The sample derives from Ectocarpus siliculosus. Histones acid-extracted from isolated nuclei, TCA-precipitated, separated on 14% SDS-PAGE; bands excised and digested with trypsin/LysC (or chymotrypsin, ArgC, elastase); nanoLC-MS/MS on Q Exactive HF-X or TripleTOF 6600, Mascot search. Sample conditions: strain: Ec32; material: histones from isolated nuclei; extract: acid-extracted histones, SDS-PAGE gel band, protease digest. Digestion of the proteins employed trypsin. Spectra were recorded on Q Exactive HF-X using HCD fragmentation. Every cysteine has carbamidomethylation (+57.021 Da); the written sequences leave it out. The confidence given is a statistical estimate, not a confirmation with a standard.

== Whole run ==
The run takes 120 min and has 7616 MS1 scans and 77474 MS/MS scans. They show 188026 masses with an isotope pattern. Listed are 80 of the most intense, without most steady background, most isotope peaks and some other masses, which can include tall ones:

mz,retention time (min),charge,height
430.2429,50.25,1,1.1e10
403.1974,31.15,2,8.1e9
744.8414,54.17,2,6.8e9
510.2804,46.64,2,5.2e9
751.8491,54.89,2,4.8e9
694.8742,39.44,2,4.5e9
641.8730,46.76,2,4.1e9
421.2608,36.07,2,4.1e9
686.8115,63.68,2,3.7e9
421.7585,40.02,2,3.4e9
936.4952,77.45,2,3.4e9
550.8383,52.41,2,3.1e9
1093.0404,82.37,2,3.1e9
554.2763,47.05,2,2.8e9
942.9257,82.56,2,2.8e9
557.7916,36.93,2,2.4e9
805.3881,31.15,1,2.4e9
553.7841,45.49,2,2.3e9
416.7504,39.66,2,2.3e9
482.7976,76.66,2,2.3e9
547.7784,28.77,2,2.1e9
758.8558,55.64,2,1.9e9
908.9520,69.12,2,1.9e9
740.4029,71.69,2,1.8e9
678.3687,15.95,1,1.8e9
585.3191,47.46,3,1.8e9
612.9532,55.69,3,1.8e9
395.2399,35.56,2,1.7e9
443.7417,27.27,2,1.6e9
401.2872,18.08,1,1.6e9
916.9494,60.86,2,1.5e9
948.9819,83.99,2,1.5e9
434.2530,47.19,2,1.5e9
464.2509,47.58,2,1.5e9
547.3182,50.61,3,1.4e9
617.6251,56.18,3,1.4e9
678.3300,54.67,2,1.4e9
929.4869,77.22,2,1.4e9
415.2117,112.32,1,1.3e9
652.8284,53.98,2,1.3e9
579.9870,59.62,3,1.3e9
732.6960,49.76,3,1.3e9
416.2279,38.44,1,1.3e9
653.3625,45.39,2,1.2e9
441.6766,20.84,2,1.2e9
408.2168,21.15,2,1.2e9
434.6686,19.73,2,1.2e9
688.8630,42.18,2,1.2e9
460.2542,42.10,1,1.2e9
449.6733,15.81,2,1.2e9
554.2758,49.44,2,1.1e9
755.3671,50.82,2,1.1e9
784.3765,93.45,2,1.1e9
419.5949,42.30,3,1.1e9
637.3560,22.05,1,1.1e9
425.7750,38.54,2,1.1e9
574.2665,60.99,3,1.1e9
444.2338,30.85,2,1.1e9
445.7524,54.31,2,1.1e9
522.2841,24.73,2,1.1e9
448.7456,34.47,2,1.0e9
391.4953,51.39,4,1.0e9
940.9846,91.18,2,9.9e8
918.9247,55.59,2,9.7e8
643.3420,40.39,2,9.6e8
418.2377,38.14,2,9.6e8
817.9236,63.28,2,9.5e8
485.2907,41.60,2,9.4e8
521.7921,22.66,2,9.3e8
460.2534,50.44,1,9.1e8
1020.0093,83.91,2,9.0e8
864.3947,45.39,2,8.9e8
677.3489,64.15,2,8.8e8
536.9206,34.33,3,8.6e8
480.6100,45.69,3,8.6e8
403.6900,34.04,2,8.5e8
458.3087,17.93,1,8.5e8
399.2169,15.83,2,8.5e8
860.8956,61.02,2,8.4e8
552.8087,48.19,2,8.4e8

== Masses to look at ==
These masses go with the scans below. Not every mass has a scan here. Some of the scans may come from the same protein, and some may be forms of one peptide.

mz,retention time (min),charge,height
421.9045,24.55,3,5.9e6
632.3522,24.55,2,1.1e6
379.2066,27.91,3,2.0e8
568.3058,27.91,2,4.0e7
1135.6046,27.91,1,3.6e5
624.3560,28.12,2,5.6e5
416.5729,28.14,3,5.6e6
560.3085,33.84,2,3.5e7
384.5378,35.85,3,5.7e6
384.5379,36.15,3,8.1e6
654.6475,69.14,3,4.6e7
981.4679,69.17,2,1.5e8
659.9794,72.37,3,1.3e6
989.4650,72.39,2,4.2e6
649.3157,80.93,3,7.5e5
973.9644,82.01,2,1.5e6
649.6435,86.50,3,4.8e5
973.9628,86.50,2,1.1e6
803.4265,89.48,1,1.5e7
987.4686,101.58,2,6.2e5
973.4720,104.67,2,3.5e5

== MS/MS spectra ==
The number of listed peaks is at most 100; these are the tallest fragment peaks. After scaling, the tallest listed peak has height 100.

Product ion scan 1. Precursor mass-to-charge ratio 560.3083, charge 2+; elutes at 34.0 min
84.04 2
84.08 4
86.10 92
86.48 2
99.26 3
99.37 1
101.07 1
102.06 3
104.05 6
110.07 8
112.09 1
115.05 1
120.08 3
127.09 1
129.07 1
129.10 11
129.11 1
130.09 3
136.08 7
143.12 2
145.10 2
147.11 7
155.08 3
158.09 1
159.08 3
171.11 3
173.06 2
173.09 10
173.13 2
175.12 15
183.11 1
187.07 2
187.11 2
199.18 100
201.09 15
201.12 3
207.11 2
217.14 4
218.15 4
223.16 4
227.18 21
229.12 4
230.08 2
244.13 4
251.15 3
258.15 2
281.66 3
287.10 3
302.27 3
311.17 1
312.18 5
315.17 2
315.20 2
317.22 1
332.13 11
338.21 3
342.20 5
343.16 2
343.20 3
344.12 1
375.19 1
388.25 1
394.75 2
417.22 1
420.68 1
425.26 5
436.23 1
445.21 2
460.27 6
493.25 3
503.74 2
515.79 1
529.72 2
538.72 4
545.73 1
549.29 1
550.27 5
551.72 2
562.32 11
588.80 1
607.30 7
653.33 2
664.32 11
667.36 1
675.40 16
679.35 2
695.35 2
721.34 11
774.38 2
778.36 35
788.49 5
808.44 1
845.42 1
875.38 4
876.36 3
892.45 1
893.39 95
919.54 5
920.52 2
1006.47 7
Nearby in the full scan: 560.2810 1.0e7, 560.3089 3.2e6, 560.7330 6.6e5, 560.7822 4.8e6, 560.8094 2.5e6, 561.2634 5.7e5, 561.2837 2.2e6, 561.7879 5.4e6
Interpretation: AEMILHLHR
Confidence: very strong
Source protein: Ribulose bisphosphate carboxylase large chain (rbcL, D1J7D6)
Peak assignments: 84.04 is imm. E-H2O, 86.10 is imm. L/I, 102.06 is imm. E, 104.05 is imm. M, 110.07 is imm. H, 112.09 is imm. R-NH3, 129.11 is imm. R, 158.09 is y1-NH3, 173.09 is a2, 175.12 is y1, 201.09 is b2, 281.66 is y4++, 312.18 is y2, 332.13 is b3, 338.21 is y5++, 394.75 is y6++, 417.22 is a4, 425.26 is y3, 445.21 is b4, 460.27 is y7++, 515.79 is y8-H2O++, 562.32 is y4, 667.36 is a6, 675.40 is y5, 695.35 is b6, 788.49 is y6, 808.44 is b7, 919.54 is y7
Probably mixed in: IIDGGGGGGGGFR, charge 2, m/z 560.28; its peaks: 227.18 is b2, 342.20 is b3, 436.23 is y4, 493.25 is y5, 550.27 is y6, 607.30 is y7, 664.32 is y8, 721.34 is y9, 778.36 is y10, 893.39 is y11, 1006.47 is y12

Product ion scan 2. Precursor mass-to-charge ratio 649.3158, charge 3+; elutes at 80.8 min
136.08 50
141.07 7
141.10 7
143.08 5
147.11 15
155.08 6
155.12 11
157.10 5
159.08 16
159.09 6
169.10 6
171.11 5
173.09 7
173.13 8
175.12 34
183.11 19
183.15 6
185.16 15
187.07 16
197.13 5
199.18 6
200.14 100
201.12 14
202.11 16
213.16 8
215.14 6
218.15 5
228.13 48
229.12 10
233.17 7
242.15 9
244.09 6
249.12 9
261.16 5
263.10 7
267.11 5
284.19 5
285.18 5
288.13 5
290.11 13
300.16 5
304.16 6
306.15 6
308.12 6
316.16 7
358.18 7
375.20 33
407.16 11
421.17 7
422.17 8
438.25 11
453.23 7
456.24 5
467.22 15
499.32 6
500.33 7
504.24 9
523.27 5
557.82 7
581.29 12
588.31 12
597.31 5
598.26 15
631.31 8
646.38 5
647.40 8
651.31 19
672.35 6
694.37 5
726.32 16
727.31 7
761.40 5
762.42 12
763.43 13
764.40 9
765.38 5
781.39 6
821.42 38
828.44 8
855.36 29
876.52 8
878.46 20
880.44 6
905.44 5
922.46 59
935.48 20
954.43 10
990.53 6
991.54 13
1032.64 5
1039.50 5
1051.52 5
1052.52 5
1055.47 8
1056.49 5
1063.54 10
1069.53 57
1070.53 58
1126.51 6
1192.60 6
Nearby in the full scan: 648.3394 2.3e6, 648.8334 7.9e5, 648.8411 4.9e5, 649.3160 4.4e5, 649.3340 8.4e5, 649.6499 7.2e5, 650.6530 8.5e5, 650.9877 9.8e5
Interpretation: GSYLNITAATVEQMYER
Confidence: very strong
Source protein: Ribulose bisphosphate carboxylase large chain (rbcL, D1J7D6)
Peak assignments: 136.08 is imm. Y, 175.12 is y1, 290.11 is b3-H2O, 304.16 is y2, 308.12 is b3, 467.22 is y3, 598.26 is y4, 631.31 is b6-NH3, 726.32 is y5, 855.36 is y6, 954.43 is y7, 1055.47 is y8, 1126.51 is y9

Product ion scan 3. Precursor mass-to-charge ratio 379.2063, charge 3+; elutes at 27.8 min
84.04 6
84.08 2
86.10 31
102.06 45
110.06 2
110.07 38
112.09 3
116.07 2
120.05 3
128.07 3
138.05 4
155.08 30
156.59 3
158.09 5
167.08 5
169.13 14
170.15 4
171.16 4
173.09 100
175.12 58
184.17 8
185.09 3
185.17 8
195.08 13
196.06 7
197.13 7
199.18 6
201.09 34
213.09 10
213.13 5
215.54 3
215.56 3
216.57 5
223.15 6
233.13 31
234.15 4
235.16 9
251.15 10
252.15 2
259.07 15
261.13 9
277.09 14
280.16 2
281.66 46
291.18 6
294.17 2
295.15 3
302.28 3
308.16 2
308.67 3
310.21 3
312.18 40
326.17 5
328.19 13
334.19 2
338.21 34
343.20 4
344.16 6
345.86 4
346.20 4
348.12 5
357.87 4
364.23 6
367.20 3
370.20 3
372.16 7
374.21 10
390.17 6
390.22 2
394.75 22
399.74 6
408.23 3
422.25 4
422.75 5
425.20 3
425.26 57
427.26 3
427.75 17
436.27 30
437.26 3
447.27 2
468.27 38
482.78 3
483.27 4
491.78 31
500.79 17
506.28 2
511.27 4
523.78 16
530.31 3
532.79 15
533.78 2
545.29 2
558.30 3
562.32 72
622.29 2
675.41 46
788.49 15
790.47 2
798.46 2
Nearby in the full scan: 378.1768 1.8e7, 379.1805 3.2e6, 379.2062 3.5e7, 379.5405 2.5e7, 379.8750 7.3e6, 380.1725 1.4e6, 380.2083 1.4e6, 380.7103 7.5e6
Relative to scan 1, this peptide measures about 16.00 Da heavier. Shared peaks include scan 1's y2, y3, y4, y4++, y5, y5++, y6 and y6++. Moved by the same mass, divided by the ion's charge: scan 1's b3 to 348.12, y7++ to 468.27.
Interpretation: AEM[Oxidation]ILHLHR
Confidence: very strong
Source protein: Ribulose bisphosphate carboxylase large chain (rbcL, D1J7D6)
Peak assignments: 84.04 is imm. E-H2O, 86.10 is imm. L/I, 102.06 is imm. E, 110.07 is imm. H, 112.09 is imm. R-NH3, 156.59 is y2++, 158.09 is y1-NH3, 173.09 is a2, 175.12 is y1, 201.09 is b2, 213.13 is y3++, 223.15 is internal-LH-CO, 233.13 is internal-M[Oxidation]I-CO, 251.15 is internal-LH, 259.07 is internal-EM[Oxidation]-H2O, 261.13 is internal-M[Oxidation]I, 277.09 is internal-EM[Oxidation], 281.66 is y4++, 294.17 is y2-H2O, 295.15 is y2-NH3, 312.18 is y2, 338.21 is y5++, 348.12 is b3, 357.87 is precursor-CH4SO+++, 364.23 is internal-ILH, 372.16 is internal-EM[Oxidation]I-H2O, 374.21 is internal-M[Oxidation]IL, 390.17 is internal-EM[Oxidation]I, 394.75 is y6++, 408.23 is y3-NH3, 425.26 is y3, 436.27 is y7-CH4SO++, 468.27 is y7++, 500.79 is y8-CH4SO++, 511.27 is internal-M[Oxidation]ILH, 523.78 is y8-H2O++, 532.79 is y8++, 545.29 is y4-NH3, 562.32 is y4, 675.41 is y5, 788.49 is y6

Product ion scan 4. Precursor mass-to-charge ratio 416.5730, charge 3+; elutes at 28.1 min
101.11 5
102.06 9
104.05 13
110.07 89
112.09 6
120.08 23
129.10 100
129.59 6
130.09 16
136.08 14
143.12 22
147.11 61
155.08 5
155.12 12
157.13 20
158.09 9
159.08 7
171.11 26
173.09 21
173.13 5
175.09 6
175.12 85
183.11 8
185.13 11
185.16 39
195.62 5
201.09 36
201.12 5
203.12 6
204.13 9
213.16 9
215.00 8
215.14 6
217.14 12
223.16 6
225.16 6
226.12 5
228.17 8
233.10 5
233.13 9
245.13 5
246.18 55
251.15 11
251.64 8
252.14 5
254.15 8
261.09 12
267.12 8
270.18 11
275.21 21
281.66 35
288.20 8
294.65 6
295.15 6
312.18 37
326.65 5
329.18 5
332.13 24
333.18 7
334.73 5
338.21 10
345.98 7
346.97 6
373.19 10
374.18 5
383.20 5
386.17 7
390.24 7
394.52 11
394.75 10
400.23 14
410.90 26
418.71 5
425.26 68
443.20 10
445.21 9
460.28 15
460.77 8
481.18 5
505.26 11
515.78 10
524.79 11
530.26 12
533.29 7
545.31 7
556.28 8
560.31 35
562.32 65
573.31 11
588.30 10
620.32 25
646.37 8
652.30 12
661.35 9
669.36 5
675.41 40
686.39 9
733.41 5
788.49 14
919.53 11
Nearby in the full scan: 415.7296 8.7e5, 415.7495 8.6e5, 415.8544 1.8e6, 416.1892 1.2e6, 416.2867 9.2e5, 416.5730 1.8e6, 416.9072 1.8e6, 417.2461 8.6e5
Against scan 1, the neutral mass is about 128.10 Da heavier. Shared peaks include that scan's y3, y4, y4++, y5, y5++, y6, y6++ and y7. Moved by the same mass: scan 1's b2 to 329.18 (b3 here), b4 to 573.31 (b5 here).
Interpretation: KAEMILHLHR
Confidence: very strong
Source protein: Ribulose bisphosphate carboxylase large chain (rbcL, D1J7D6)
Peak assignments: 101.11 is a1, 102.06 is imm. E, 104.05 is imm. M, 110.07 is imm. H, 112.09 is imm. R-NH3, 158.09 is y1-NH3, 175.12 is y1, 183.11 is b2-NH3, 281.66 is y4++, 295.15 is y2-NH3, 312.18 is y2, 329.18 is b3, 332.13 is internal-AEM, 338.21 is y5++, 374.18 is internal-EMI, 394.75 is y6++, 410.90 is precursor-NH3+++, 425.26 is y3, 443.20 is b4-NH3, 445.21 is internal-AEMI, 515.78 is y8-H2O++, 524.79 is y8++, 545.31 is a5, 556.28 is b5-NH3, 560.31 is y9++, 562.32 is y4, 573.31 is b5, 669.36 is b6-NH3, 675.41 is y5, 686.39 is b6, 788.49 is y6, 919.53 is y7
Probably mixed in: M[Oxidation]FDAIM[Oxidation]DDKK, charge 3, m/z 415.85; its peaks: 147.11 is y1, 275.21 is y2, 390.24 is y3, 481.18 is b4, 505.26 is y4, 652.30 is y5

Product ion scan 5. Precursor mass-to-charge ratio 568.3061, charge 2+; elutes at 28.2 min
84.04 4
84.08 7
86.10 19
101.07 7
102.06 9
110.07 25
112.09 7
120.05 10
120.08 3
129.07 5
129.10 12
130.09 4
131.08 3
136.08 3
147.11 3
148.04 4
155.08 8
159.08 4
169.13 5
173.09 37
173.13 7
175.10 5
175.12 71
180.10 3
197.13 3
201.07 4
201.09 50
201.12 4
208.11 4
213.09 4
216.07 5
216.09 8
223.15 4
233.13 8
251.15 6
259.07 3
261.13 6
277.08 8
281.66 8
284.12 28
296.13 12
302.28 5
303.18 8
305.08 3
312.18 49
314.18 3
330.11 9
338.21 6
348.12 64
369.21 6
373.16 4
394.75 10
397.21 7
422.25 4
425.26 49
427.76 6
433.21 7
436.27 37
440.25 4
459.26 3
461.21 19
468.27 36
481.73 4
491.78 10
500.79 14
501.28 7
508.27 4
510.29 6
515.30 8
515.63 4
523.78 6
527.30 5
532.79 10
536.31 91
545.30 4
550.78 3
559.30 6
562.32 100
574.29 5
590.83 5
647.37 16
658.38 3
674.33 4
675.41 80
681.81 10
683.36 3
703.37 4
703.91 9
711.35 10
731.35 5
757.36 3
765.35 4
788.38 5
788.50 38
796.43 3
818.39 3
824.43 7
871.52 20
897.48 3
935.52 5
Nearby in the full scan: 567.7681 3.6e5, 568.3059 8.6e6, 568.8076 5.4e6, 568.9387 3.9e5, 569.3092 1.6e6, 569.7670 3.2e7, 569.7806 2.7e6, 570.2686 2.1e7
The same neutral mass as scan 3, at another charge and at about the same time. Recurring here: that scan's y4, y4++, y5, y5++, y6, y6++, y7++ and y8++.
Interpretation: AEM[Oxidation]ILHLHR
Confidence: very strong
Source protein: Ribulose bisphosphate carboxylase large chain (rbcL, D1J7D6)
Peak assignments: 84.04 is imm. E-H2O, 86.10 is imm. L/I, 102.06 is imm. E, 110.07 is imm. H, 112.09 is imm. R-NH3, 173.09 is a2, 175.12 is y1, 201.09 is b2, 223.15 is internal-LH-CO, 233.13 is internal-M[Oxidation]I-CO, 251.15 is internal-LH, 261.13 is internal-M[Oxidation]I, 277.08 is internal-EM[Oxidation], 281.66 is y4++, 284.12 is b3-CH4SO, 312.18 is y2, 330.11 is b3-H2O, 338.21 is y5++, 348.12 is b3, 394.75 is y6++, 397.21 is b4-CH4SO, 425.26 is y3, 433.21 is a4, 436.27 is y7-CH4SO++, 461.21 is b4, 468.27 is y7++, 500.79 is y8-CH4SO++, 523.78 is y8-H2O++, 532.79 is y8++, 536.31 is precursor-CH4SO++, 559.30 is precursor-H2O++, 562.32 is y4, 574.29 is b5, 658.38 is y5-NH3, 675.41 is y5, 683.36 is a6, 711.35 is b6, 788.50 is y6, 824.43 is b7, 871.52 is y7-CH4SO, 935.52 is y7

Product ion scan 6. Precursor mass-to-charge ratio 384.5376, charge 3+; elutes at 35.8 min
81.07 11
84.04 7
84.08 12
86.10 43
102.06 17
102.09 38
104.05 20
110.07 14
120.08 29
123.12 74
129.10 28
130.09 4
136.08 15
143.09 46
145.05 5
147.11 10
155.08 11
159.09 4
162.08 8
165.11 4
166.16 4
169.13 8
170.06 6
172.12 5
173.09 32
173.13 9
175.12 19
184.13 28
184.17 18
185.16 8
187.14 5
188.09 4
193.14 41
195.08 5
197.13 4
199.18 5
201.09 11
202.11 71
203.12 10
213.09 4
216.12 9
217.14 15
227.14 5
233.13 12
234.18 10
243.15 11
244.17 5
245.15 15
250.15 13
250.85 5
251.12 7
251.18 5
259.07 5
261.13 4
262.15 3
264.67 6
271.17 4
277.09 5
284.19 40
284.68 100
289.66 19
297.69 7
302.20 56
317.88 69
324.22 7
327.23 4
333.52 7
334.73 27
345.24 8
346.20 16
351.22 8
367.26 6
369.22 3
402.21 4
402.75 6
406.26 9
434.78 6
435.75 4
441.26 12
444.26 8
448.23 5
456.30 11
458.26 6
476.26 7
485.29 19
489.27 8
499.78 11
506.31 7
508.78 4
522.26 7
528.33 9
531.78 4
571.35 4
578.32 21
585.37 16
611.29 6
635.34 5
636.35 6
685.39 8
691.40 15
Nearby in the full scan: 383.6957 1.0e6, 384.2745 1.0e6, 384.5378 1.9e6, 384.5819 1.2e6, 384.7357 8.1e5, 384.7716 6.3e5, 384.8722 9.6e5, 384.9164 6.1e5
Relative to scan 5, this peptide measures about 15.99 Da heavier. Recurring here: that scan's b2 and y1. Shifted by that mass, divided by the ion's charge: scan 5's y3 to 441.26, y4 to 578.32, y4++ to 289.66, y5 to 691.40, y5++ to 346.20.
Interpretation: AEM[Oxidation]ILHLH[Oxidation]R
Confidence: weak
Source protein: Ribulose bisphosphate carboxylase large chain (rbcL, D1J7D6), if the peptide is right
Peak assignments: 84.04 is imm. E-H2O, 86.10 is imm. L/I, 102.06 is imm. E, 104.05 is imm. M, 110.07 is imm. H, 173.09 is a2, 175.12 is y1, 201.09 is b2, 289.66 is y4++, 346.20 is y5++, 402.75 is y6++, 441.26 is y3, 444.26 is y7-CH4SO++, 476.26 is y7++, 531.78 is y8-H2O++, 578.32 is y4, 691.40 is y5

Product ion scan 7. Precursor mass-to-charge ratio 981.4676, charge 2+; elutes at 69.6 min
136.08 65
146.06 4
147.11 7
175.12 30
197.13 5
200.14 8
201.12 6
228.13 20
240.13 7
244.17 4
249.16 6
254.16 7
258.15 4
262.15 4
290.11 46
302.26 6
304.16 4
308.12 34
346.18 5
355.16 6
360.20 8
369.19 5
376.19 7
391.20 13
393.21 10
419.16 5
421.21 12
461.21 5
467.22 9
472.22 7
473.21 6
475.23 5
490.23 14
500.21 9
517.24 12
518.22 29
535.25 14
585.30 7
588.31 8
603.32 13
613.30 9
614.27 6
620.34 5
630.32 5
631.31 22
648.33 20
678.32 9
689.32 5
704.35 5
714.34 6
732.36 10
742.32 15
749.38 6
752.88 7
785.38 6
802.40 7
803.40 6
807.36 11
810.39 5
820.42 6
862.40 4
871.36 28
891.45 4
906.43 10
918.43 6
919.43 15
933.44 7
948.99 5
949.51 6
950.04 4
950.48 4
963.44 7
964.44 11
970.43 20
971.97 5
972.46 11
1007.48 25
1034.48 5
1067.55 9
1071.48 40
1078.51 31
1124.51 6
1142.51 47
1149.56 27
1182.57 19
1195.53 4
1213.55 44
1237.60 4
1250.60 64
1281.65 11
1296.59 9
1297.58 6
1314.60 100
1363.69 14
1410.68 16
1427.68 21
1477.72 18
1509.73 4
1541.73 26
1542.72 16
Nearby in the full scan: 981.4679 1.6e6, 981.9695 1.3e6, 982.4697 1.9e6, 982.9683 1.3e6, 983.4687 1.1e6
Against scan 2, this peptide measures about 16.00 Da heavier. Recurring here: that scan's b3, y1, y2 and y3. Moved by the same mass: that scan's y5 to 742.32, y6 to 871.36, y7 to 970.43, y8 to 1071.48, y9 to 1142.51.
Interpretation: GSYLNITAATVEQM[Oxidation]YER
Confidence: very strong
Source protein: Ribulose bisphosphate carboxylase large chain (rbcL, D1J7D6)
Peak assignments: 136.08 is imm. Y, 175.12 is y1, 200.14 is internal-LN-CO, 201.12 is internal-TV, 228.13 is internal-LN, 290.11 is b3-H2O, 304.16 is y2, 308.12 is b3, 393.21 is a4, 421.21 is b4, 467.22 is y3, 517.24 is b5-H2O, 518.22 is b5-NH3, 535.25 is b5, 620.34 is a6, 630.32 is b6-H2O, 631.31 is b6-NH3, 648.33 is b6, 678.32 is y5-CH4SO, 714.34 is y12++, 732.36 is b7-NH3, 742.32 is y5, 749.38 is b7, 802.40 is b8-H2O, 803.40 is b8-NH3, 820.42 is b8, 871.36 is y6, 906.43 is y7-CH4SO, 970.43 is y7, 972.46 is precursor-H2O++, 1007.48 is y8-CH4SO, 1071.48 is y8, 1078.51 is y9-CH4SO, 1142.51 is y9, 1149.56 is y10-CH4SO, 1213.55 is y10, 1250.60 is y11-CH4SO, 1296.59 is y11-H2O, 1297.58 is y11-NH3, 1314.60 is y11, 1363.69 is y12-CH4SO, 1427.68 is y12, 1477.72 is y13-CH4SO, 1541.73 is y13

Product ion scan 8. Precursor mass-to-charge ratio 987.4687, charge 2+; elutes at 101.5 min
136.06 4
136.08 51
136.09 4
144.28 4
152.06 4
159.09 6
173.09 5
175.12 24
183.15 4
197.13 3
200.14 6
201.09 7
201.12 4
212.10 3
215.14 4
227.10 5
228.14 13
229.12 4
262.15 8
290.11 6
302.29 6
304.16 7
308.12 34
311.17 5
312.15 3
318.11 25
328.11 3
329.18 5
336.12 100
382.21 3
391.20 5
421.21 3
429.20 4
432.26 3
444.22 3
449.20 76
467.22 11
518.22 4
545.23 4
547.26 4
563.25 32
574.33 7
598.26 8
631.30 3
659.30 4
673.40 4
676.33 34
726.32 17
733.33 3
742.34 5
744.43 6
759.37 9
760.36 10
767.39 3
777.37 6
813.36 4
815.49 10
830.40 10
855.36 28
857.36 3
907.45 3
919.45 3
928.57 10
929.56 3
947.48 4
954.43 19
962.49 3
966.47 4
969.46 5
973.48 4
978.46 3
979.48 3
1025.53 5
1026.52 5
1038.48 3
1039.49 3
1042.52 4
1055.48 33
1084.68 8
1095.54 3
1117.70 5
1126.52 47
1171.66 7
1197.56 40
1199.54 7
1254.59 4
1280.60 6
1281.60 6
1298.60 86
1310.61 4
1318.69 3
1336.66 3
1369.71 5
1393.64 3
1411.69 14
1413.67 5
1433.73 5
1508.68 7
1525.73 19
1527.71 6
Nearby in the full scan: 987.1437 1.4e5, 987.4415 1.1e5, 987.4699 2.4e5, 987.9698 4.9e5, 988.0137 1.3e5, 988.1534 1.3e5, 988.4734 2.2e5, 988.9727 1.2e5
Relative to scan 2, the neutral mass is about 28.00 Da heavier. The peaks in common include scan 2's y2, y3, y4, y5, y6, y7, y8 and y9. Shifted by that mass: that scan's b3 to 336.12.
Interpretation: [Formyl]-GSYLNITAATVEQMYER
Confidence: moderate
Source protein: Ribulose bisphosphate carboxylase large chain (rbcL, D1J7D6), if the peptide is right
Peak assignments: 136.08 is imm. Y, 173.09 is internal-TA, 175.12 is y1, 197.13 is internal-IT-H2O, 200.14 is internal-LN-CO, 201.12 is internal-TV, 215.14 is internal-IT, 228.14 is internal-LN, 229.12 is internal-VE, 304.16 is y2, 308.12 is a3, 311.17 is internal-NIT-H2O, 318.11 is b3-H2O, 329.18 is internal-NIT, 336.12 is b3, 391.20 is internal-YLN, 421.21 is a4, 449.20 is b4, 467.22 is y3, 545.23 is b5-H2O, 563.25 is b5, 598.26 is y4, 659.30 is b6-NH3, 676.33 is b6, 726.32 is y5, 759.37 is b7-H2O, 777.37 is b7, 830.40 is b8-H2O, 855.36 is y6, 919.45 is b9, 954.43 is y7, 978.46 is precursor-H2O++, 1055.48 is y8, 1126.52 is y9, 1197.56 is y10, 1280.60 is y11-H2O, 1281.60 is y11-H2O isotope, 1298.60 is y11, 1411.69 is y12, 1525.73 is y13

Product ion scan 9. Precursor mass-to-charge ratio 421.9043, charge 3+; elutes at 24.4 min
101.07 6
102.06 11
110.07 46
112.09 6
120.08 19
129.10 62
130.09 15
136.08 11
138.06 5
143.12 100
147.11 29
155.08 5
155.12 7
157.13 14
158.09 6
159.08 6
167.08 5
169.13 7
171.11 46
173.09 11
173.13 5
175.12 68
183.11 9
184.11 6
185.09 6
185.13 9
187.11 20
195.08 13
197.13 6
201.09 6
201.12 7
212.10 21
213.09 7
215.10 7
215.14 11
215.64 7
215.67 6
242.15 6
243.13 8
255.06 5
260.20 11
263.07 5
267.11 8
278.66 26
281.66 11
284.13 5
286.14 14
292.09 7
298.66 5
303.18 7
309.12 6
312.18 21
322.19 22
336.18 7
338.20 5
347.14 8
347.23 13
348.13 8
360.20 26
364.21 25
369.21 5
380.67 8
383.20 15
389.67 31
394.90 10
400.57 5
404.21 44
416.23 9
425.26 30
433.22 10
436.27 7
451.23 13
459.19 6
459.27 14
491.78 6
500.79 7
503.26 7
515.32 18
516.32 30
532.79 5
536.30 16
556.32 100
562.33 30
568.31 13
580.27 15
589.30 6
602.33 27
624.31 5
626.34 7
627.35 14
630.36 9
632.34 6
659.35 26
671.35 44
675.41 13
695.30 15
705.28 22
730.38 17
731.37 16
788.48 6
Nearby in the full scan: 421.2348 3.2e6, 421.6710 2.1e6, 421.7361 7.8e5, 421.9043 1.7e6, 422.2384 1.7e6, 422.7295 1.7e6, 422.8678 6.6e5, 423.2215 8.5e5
Relative to scan 4, the neutral mass is about 15.99 Da heavier. Recurring here: scan 4's y1, y2, y3, y4, y4++, y5, y5++ and y6. Shifted by that mass, divided by the ion's charge: that scan's b5 to 589.30, y8++ to 532.79, y9++ to 568.31.
Interpretation: KAEM[Oxidation]ILHLHR
Confidence: very strong
Source protein: Ribulose bisphosphate carboxylase large chain (rbcL, D1J7D6)
Peak assignments: 102.06 is imm. E, 110.07 is imm. H, 112.09 is imm. R-NH3, 158.09 is y1-NH3, 175.12 is y1, 183.11 is b2-NH3, 281.66 is y4++, 312.18 is y2, 338.20 is y5++, 400.57 is precursor-CH4SO+++, 416.23 is precursor-NH3+++, 425.26 is y3, 459.19 is b4-NH3, 500.79 is y8-CH4SO++, 532.79 is y8++, 536.30 is y9-CH4SO++, 562.33 is y4, 568.31 is y9++, 589.30 is b5, 675.41 is y5, 788.48 is y6

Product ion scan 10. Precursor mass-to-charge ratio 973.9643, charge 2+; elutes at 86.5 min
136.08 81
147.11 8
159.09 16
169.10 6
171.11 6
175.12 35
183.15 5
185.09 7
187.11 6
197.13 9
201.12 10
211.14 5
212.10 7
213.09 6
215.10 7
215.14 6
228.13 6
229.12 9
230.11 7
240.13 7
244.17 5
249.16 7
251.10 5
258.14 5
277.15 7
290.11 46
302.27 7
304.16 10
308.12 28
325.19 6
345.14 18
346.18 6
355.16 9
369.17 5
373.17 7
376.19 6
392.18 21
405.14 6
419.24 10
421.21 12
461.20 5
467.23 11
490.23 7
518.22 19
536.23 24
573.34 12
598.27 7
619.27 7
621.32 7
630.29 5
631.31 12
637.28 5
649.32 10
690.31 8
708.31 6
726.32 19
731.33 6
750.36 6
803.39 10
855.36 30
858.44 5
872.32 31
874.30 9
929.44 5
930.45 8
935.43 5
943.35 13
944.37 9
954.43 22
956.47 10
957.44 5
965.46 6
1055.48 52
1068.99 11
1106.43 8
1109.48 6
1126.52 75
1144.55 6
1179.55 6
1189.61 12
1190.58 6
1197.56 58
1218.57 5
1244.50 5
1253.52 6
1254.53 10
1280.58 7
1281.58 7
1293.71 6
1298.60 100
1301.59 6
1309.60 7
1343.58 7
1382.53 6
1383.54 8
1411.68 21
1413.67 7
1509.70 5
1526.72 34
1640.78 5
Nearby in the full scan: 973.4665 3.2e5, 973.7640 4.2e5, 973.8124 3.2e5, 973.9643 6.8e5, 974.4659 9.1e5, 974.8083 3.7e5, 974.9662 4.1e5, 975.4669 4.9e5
Relative to scan 2, the neutral mass is about 0.99 Da heavier. The peaks in common include scan 2's y2, y3, y4, y5, y6, y7, y8 and y9.
Interpretation: GSYLN[Deamidated]ITAATVEQMYER
Confidence: very strong
Source protein: Ribulose bisphosphate carboxylase large chain (rbcL, D1J7D6)
Peak assignments: 136.08 is imm. Y, 175.12 is y1, 197.13 is internal-IT-H2O, 201.12 is internal-TV, 215.14 is internal-IT, 229.12 is internal-LN[Deamidated], 249.16 is internal-YL-CO, 251.10 is internal-SY, 277.15 is internal-YL, 290.11 is b3-H2O, 304.16 is y2, 308.12 is b3, 392.18 is internal-YLN[Deamidated], 421.21 is b4, 467.23 is y3, 518.22 is b5-H2O, 536.23 is b5, 598.27 is y4, 631.31 is b6-H2O, 649.32 is b6, 708.31 is y5-H2O, 726.32 is y5, 803.39 is b8-H2O, 855.36 is y6, 954.43 is y7, 1055.48 is y8, 1126.52 is y9, 1179.55 is y10-H2O, 1197.56 is y10, 1280.58 is y11-H2O, 1281.58 is y11-NH3, 1298.60 is y11, 1411.68 is y12, 1509.70 is y13-NH3, 1526.72 is y13

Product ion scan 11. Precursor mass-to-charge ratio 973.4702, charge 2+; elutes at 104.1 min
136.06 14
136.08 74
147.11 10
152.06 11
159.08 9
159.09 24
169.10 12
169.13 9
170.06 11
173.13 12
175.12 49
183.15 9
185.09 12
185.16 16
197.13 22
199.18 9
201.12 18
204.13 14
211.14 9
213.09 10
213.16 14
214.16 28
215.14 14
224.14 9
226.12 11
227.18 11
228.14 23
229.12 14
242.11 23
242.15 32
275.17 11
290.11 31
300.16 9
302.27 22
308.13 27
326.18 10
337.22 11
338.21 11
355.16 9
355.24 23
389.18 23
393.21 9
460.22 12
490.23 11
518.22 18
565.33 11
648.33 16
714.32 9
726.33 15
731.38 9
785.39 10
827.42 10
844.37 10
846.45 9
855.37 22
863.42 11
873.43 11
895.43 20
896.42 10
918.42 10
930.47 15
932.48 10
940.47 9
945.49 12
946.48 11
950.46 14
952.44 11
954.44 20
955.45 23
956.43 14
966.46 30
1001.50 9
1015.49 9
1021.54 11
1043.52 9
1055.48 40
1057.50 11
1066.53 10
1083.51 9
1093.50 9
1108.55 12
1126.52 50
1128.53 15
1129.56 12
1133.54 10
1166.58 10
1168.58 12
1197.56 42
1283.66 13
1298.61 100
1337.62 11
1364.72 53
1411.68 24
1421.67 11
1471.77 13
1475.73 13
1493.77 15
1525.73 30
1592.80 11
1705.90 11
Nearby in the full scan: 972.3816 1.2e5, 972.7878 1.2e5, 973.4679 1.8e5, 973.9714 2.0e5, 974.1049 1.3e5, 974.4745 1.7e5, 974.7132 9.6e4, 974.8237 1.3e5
The same neutral mass as scan 2, at another charge, but 23 min later. The peaks in common include scan 2's b3, y1, y5, y6, y7, y8 and y9.
Interpretation: GSYLNITAATVEQMYER
Confidence: very strong
Source protein: Ribulose bisphosphate carboxylase large chain (rbcL, D1J7D6)
Peak assignments: 136.08 is imm. Y, 175.12 is y1, 290.11 is b3-H2O, 308.13 is b3, 518.22 is b5-NH3, 648.33 is b6, 726.33 is y5, 731.38 is b7-H2O, 855.37 is y6, 954.44 is y7, 955.45 is y7 isotope, 1055.48 is y8, 1126.52 is y9, 1197.56 is y10, 1298.61 is y11, 1411.68 is y12, 1525.73 is y13

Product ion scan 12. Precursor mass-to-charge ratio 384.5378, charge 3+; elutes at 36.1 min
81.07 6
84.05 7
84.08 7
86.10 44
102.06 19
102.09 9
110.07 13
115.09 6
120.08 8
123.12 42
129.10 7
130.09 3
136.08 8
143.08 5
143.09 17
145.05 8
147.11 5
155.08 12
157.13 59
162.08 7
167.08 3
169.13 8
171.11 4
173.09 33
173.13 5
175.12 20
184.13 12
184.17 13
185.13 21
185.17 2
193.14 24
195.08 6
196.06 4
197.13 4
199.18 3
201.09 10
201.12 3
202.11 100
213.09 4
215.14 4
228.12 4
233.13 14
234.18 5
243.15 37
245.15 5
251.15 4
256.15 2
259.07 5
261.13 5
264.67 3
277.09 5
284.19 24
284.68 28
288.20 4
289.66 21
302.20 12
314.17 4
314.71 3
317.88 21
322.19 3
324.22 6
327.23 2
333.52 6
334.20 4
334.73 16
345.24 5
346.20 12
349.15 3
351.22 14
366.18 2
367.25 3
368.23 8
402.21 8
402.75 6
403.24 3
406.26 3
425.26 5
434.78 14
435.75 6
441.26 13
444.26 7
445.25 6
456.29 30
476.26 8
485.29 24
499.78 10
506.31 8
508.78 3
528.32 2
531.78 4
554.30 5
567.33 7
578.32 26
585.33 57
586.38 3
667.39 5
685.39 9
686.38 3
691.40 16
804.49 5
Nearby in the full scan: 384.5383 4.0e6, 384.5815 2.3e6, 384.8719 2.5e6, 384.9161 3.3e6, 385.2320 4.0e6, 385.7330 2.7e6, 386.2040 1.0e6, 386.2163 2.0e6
Interpretation: AEM[Oxidation]ILHLH[Oxidation]R
Confidence: weak
Could also be: AEM[Oxidation]ILH[Oxidation]LHR - very weak
Positional isomers that this scan does not fully resolve.
Source protein: Ribulose bisphosphate carboxylase large chain (rbcL, D1J7D6), if the peptide is right
Peak assignments for the leading candidate: 84.05 is imm. E-H2O, 86.10 is imm. L/I, 102.06 is imm. E, 110.07 is imm. H, 173.09 is a2, 175.12 is y1, 201.09 is b2, 289.66 is y4++, 346.20 is y5++, 402.75 is y6++, 441.26 is y3, 444.26 is y7-CH4SO++, 476.26 is y7++, 531.78 is y8-H2O++, 578.32 is y4, 691.40 is y5, 804.49 is y6

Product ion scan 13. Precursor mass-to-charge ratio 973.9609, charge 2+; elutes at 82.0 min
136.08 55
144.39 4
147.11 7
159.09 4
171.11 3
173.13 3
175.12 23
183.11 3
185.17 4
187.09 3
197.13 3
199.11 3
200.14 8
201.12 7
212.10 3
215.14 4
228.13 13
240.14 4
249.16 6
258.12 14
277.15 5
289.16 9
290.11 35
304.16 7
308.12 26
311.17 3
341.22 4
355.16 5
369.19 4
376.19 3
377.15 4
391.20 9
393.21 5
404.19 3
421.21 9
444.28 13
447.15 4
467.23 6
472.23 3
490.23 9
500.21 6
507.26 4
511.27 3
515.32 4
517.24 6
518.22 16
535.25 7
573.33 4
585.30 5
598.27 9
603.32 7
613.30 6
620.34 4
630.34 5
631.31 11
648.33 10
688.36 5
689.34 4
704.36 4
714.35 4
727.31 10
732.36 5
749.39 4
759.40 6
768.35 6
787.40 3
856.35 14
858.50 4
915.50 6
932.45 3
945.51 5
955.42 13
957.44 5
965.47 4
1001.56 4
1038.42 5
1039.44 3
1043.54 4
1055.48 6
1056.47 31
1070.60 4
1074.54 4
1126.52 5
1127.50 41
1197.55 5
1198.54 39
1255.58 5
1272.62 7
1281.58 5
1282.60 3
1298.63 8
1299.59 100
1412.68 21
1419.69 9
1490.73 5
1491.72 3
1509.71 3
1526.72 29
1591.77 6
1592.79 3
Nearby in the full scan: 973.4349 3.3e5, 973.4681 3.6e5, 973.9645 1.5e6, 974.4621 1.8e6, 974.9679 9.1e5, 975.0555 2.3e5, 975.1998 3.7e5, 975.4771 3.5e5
The same precursor as scan 10, but 4 min earlier. A modification may sit on another residue here, which would move the fragments between the two sites. Recurring here: scan 10's b3, b4, y1, y2, y3, y4 and y13.
Interpretation: GSYLNITAATVEQ[Deamidated]MYER
Confidence: very strong
Source protein: Ribulose bisphosphate carboxylase large chain (rbcL, D1J7D6)
Peak assignments: 136.08 is imm. Y, 173.13 is internal-TV-CO, 175.12 is y1, 183.11 is internal-TV-H2O, 197.13 is internal-IT-H2O, 200.14 is internal-LN-CO, 201.12 is internal-TV, 215.14 is internal-IT, 228.13 is internal-LN, 249.16 is internal-YL-CO, 277.15 is internal-YL, 290.11 is b3-H2O, 304.16 is y2, 308.12 is b3, 341.22 is internal-LNI, 391.20 is internal-YLN, 393.21 is a4, 421.21 is b4, 467.23 is y3, 517.24 is b5-H2O, 518.22 is b5-NH3, 535.25 is b5, 598.27 is y4, 620.34 is a6, 631.31 is b6-NH3, 648.33 is b6, 727.31 is y5, 732.36 is b7-NH3, 749.39 is b7, 856.35 is y6, 955.42 is y7, 1039.44 is y8-NH3, 1056.47 is y8, 1074.54 is b11-NH3, 1127.50 is y9, 1198.54 is y10, 1281.58 is y11-H2O, 1299.59 is y11, 1412.68 is y12, 1526.72 is y13

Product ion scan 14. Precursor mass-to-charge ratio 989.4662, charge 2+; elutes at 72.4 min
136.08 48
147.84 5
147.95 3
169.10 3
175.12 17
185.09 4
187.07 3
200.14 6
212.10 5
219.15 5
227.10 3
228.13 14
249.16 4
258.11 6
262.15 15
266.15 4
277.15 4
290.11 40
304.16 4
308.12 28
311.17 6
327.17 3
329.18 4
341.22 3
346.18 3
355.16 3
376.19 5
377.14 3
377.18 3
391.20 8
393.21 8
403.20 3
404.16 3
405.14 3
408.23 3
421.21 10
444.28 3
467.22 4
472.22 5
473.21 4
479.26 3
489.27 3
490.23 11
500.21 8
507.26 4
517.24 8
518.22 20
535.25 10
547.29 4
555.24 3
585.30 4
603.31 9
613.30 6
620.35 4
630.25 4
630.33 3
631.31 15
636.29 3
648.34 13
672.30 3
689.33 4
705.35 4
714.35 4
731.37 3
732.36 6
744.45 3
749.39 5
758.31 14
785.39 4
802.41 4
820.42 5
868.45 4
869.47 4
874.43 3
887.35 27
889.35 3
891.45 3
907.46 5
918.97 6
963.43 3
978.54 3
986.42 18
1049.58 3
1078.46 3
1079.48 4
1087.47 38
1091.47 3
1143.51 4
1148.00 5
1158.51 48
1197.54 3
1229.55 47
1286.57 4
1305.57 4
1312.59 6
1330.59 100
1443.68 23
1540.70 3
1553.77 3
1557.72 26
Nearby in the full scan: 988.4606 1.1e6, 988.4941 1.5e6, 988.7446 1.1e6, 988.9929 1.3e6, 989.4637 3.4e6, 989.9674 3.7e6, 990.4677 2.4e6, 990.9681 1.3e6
Compared with scan 11, the neutral mass is about 31.99 Da heavier. The peaks in common include scan 11's b3, b6 and y1. Moved by the same mass: scan 11's y5 to 758.31, y6 to 887.35, y7 to 986.42, y8 to 1087.47, y9 to 1158.51.
Interpretation: GSYLNITAATVEQM[Dioxidation]YER
Confidence: strong
Source protein: Ribulose bisphosphate carboxylase large chain (rbcL, D1J7D6)
Peak assignments: 136.08 is imm. Y, 175.12 is y1, 200.14 is internal-LN-CO, 228.13 is internal-LN, 249.16 is internal-YL-CO, 258.11 is internal-EQ, 277.15 is internal-YL, 290.11 is b3-H2O, 304.16 is y2, 308.12 is b3, 311.17 is internal-NIT-H2O, 329.18 is internal-NIT, 341.22 is internal-LNI, 391.20 is internal-YLN, 393.21 is a4, 403.20 is b4-H2O, 421.21 is b4, 467.22 is y3, 507.26 is a5, 517.24 is b5-H2O, 518.22 is b5-NH3, 535.25 is b5, 630.25 is y4, 631.31 is b6-NH3, 648.34 is b6, 731.37 is b7-H2O, 732.36 is b7-NH3, 749.39 is b7, 758.31 is y5, 802.41 is b8-H2O, 820.42 is b8, 874.43 is b9-NH3, 887.35 is y6, 891.45 is b9, 986.42 is y7, 1087.47 is y8, 1158.51 is y9, 1229.55 is y10, 1312.59 is y11-H2O, 1330.59 is y11, 1443.68 is y12, 1540.70 is y13-NH3, 1557.72 is y13

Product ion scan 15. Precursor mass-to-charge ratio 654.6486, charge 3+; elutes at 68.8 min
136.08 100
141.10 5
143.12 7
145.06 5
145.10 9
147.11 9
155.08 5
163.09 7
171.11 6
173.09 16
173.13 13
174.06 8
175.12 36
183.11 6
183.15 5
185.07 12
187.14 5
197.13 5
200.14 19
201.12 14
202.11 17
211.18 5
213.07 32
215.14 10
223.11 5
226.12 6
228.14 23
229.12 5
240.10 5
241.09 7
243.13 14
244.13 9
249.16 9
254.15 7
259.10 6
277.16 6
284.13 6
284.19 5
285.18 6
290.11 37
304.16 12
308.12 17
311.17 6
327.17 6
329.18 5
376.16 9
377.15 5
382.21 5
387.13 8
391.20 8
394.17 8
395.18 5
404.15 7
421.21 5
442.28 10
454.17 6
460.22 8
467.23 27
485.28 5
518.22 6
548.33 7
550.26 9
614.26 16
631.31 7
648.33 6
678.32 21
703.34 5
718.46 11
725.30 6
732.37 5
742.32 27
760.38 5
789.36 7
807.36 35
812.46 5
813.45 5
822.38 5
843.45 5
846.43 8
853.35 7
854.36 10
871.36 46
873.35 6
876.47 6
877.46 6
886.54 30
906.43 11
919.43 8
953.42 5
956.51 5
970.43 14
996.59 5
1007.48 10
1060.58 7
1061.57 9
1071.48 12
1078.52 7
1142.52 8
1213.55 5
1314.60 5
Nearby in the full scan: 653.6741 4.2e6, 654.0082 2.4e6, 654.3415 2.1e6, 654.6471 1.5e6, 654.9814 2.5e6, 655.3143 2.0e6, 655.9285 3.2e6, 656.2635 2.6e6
The same neutral mass as scan 7, in a different charge state. Recurring here: that scan's y3, y5, y6, y7, y8, y9, y10 and y11.
Interpretation: GSYLNITAATVEQM[Oxidation]YER
Confidence: very strong
Source protein: Ribulose bisphosphate carboxylase large chain (rbcL, D1J7D6)
Peak assignments: 136.08 is imm. Y, 145.06 is b2, 175.12 is y1, 226.12 is internal-TAA-H2O, 244.13 is internal-TAA, 290.11 is b3-H2O, 304.16 is y2, 308.12 is b3, 311.17 is internal-NIT-H2O, 329.18 is internal-NIT, 391.20 is internal-YLN, 421.21 is b4, 467.23 is y3, 518.22 is b5-NH3, 550.26 is y4-CH4SO, 614.26 is y4, 631.31 is b6-NH3, 648.33 is b6, 678.32 is y5-CH4SO, 725.30 is y5-NH3, 742.32 is y5, 807.36 is y6-CH4SO, 853.35 is y6-H2O, 871.36 is y6, 906.43 is y7-CH4SO, 970.43 is y7, 1007.48 is y8-CH4SO, 1071.48 is y8, 1078.52 is y9-CH4SO, 1142.52 is y9, 1213.55 is y10, 1314.60 is y11

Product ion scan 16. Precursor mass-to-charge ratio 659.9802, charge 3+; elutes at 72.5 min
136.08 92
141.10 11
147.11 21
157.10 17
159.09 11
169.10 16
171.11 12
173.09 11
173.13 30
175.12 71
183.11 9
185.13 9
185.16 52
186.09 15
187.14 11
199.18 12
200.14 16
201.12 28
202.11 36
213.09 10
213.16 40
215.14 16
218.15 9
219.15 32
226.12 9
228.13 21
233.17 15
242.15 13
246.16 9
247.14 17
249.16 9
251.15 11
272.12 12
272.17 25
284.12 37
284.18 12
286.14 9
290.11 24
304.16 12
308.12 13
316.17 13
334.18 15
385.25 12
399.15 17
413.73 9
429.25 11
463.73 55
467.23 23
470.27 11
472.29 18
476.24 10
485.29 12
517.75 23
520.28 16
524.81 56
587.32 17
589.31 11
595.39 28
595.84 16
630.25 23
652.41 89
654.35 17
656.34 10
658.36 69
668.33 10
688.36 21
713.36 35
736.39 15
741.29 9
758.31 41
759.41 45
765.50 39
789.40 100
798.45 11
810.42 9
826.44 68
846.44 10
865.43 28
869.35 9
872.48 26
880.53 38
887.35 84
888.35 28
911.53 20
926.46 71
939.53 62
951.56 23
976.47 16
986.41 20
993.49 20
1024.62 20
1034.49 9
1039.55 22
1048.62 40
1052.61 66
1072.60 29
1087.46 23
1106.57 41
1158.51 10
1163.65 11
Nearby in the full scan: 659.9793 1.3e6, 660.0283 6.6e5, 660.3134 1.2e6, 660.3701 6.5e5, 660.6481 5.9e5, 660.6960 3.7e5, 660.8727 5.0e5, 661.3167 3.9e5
Same neutral mass as scan 14, at another charge and at about the same time. The peaks in common include that scan's y2, y3, y4, y5, y6, y7, y8 and y9.
Interpretation: GSYLNITAATVEQM[Dioxidation]YER
Confidence: strong
Source protein: Ribulose bisphosphate carboxylase large chain (rbcL, D1J7D6)
Peak assignments: 136.08 is imm. Y, 175.12 is y1, 290.11 is b3-H2O, 304.16 is y2, 308.12 is b3, 467.23 is y3, 630.25 is y4, 741.29 is y5-NH3, 758.31 is y5, 869.35 is y6-H2O, 887.35 is y6, 986.41 is y7, 1087.46 is y8, 1158.51 is y9

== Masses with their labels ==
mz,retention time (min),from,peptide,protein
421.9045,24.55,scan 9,KAEM[Oxidation]ILHLHR,rbcL
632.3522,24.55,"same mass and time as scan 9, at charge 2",KAEM[Oxidation]ILHLHR,rbcL
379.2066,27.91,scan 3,AEM[Oxidation]ILHLHR,rbcL
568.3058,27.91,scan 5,AEM[Oxidation]ILHLHR,rbcL
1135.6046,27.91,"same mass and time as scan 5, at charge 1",AEM[Oxidation]ILHLHR,rbcL
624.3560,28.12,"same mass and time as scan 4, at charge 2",KAEMILHLHR,rbcL
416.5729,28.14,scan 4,KAEMILHLHR,rbcL
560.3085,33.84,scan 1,AEMILHLHR,rbcL
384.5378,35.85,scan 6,AEM[Oxidation]ILHLH[Oxidation]R (uncertain),"rbcL, if the peptide is right"
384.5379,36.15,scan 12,AEM[Oxidation]ILHLH[Oxidation]R (only a guess),"rbcL, if the peptide is right"
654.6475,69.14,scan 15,GSYLNITAATVEQM[Oxidation]YER,rbcL
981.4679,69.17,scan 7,GSYLNITAATVEQM[Oxidation]YER,rbcL
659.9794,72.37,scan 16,GSYLNITAATVEQM[Dioxidation]YER,rbcL
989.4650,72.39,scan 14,GSYLNITAATVEQM[Dioxidation]YER,rbcL
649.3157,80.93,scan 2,GSYLNITAATVEQMYER,rbcL
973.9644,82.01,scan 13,GSYLNITAATVEQ[Deamidated]MYER,rbcL
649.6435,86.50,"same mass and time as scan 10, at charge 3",GSYLN[Deamidated]ITAATVEQMYER,rbcL
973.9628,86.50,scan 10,GSYLN[Deamidated]ITAATVEQMYER,rbcL
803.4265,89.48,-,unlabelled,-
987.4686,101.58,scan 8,[Formyl]-GSYLNITAATVEQMYER (uncertain),"rbcL, if the peptide is right"
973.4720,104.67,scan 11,GSYLNITAATVEQMYER,rbcL

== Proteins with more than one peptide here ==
- Scans 1, 2, 3, 4, 5, 7, 9, 10, 11, 13, 14, 15 and 16: 3 peptides of Ribulose bisphosphate carboxylase large chain (rbcL, D1J7D6). These scans cover residues 241-257 and 289-298 of its 488 residues. Scans 6, 8 and 12 may belong here too.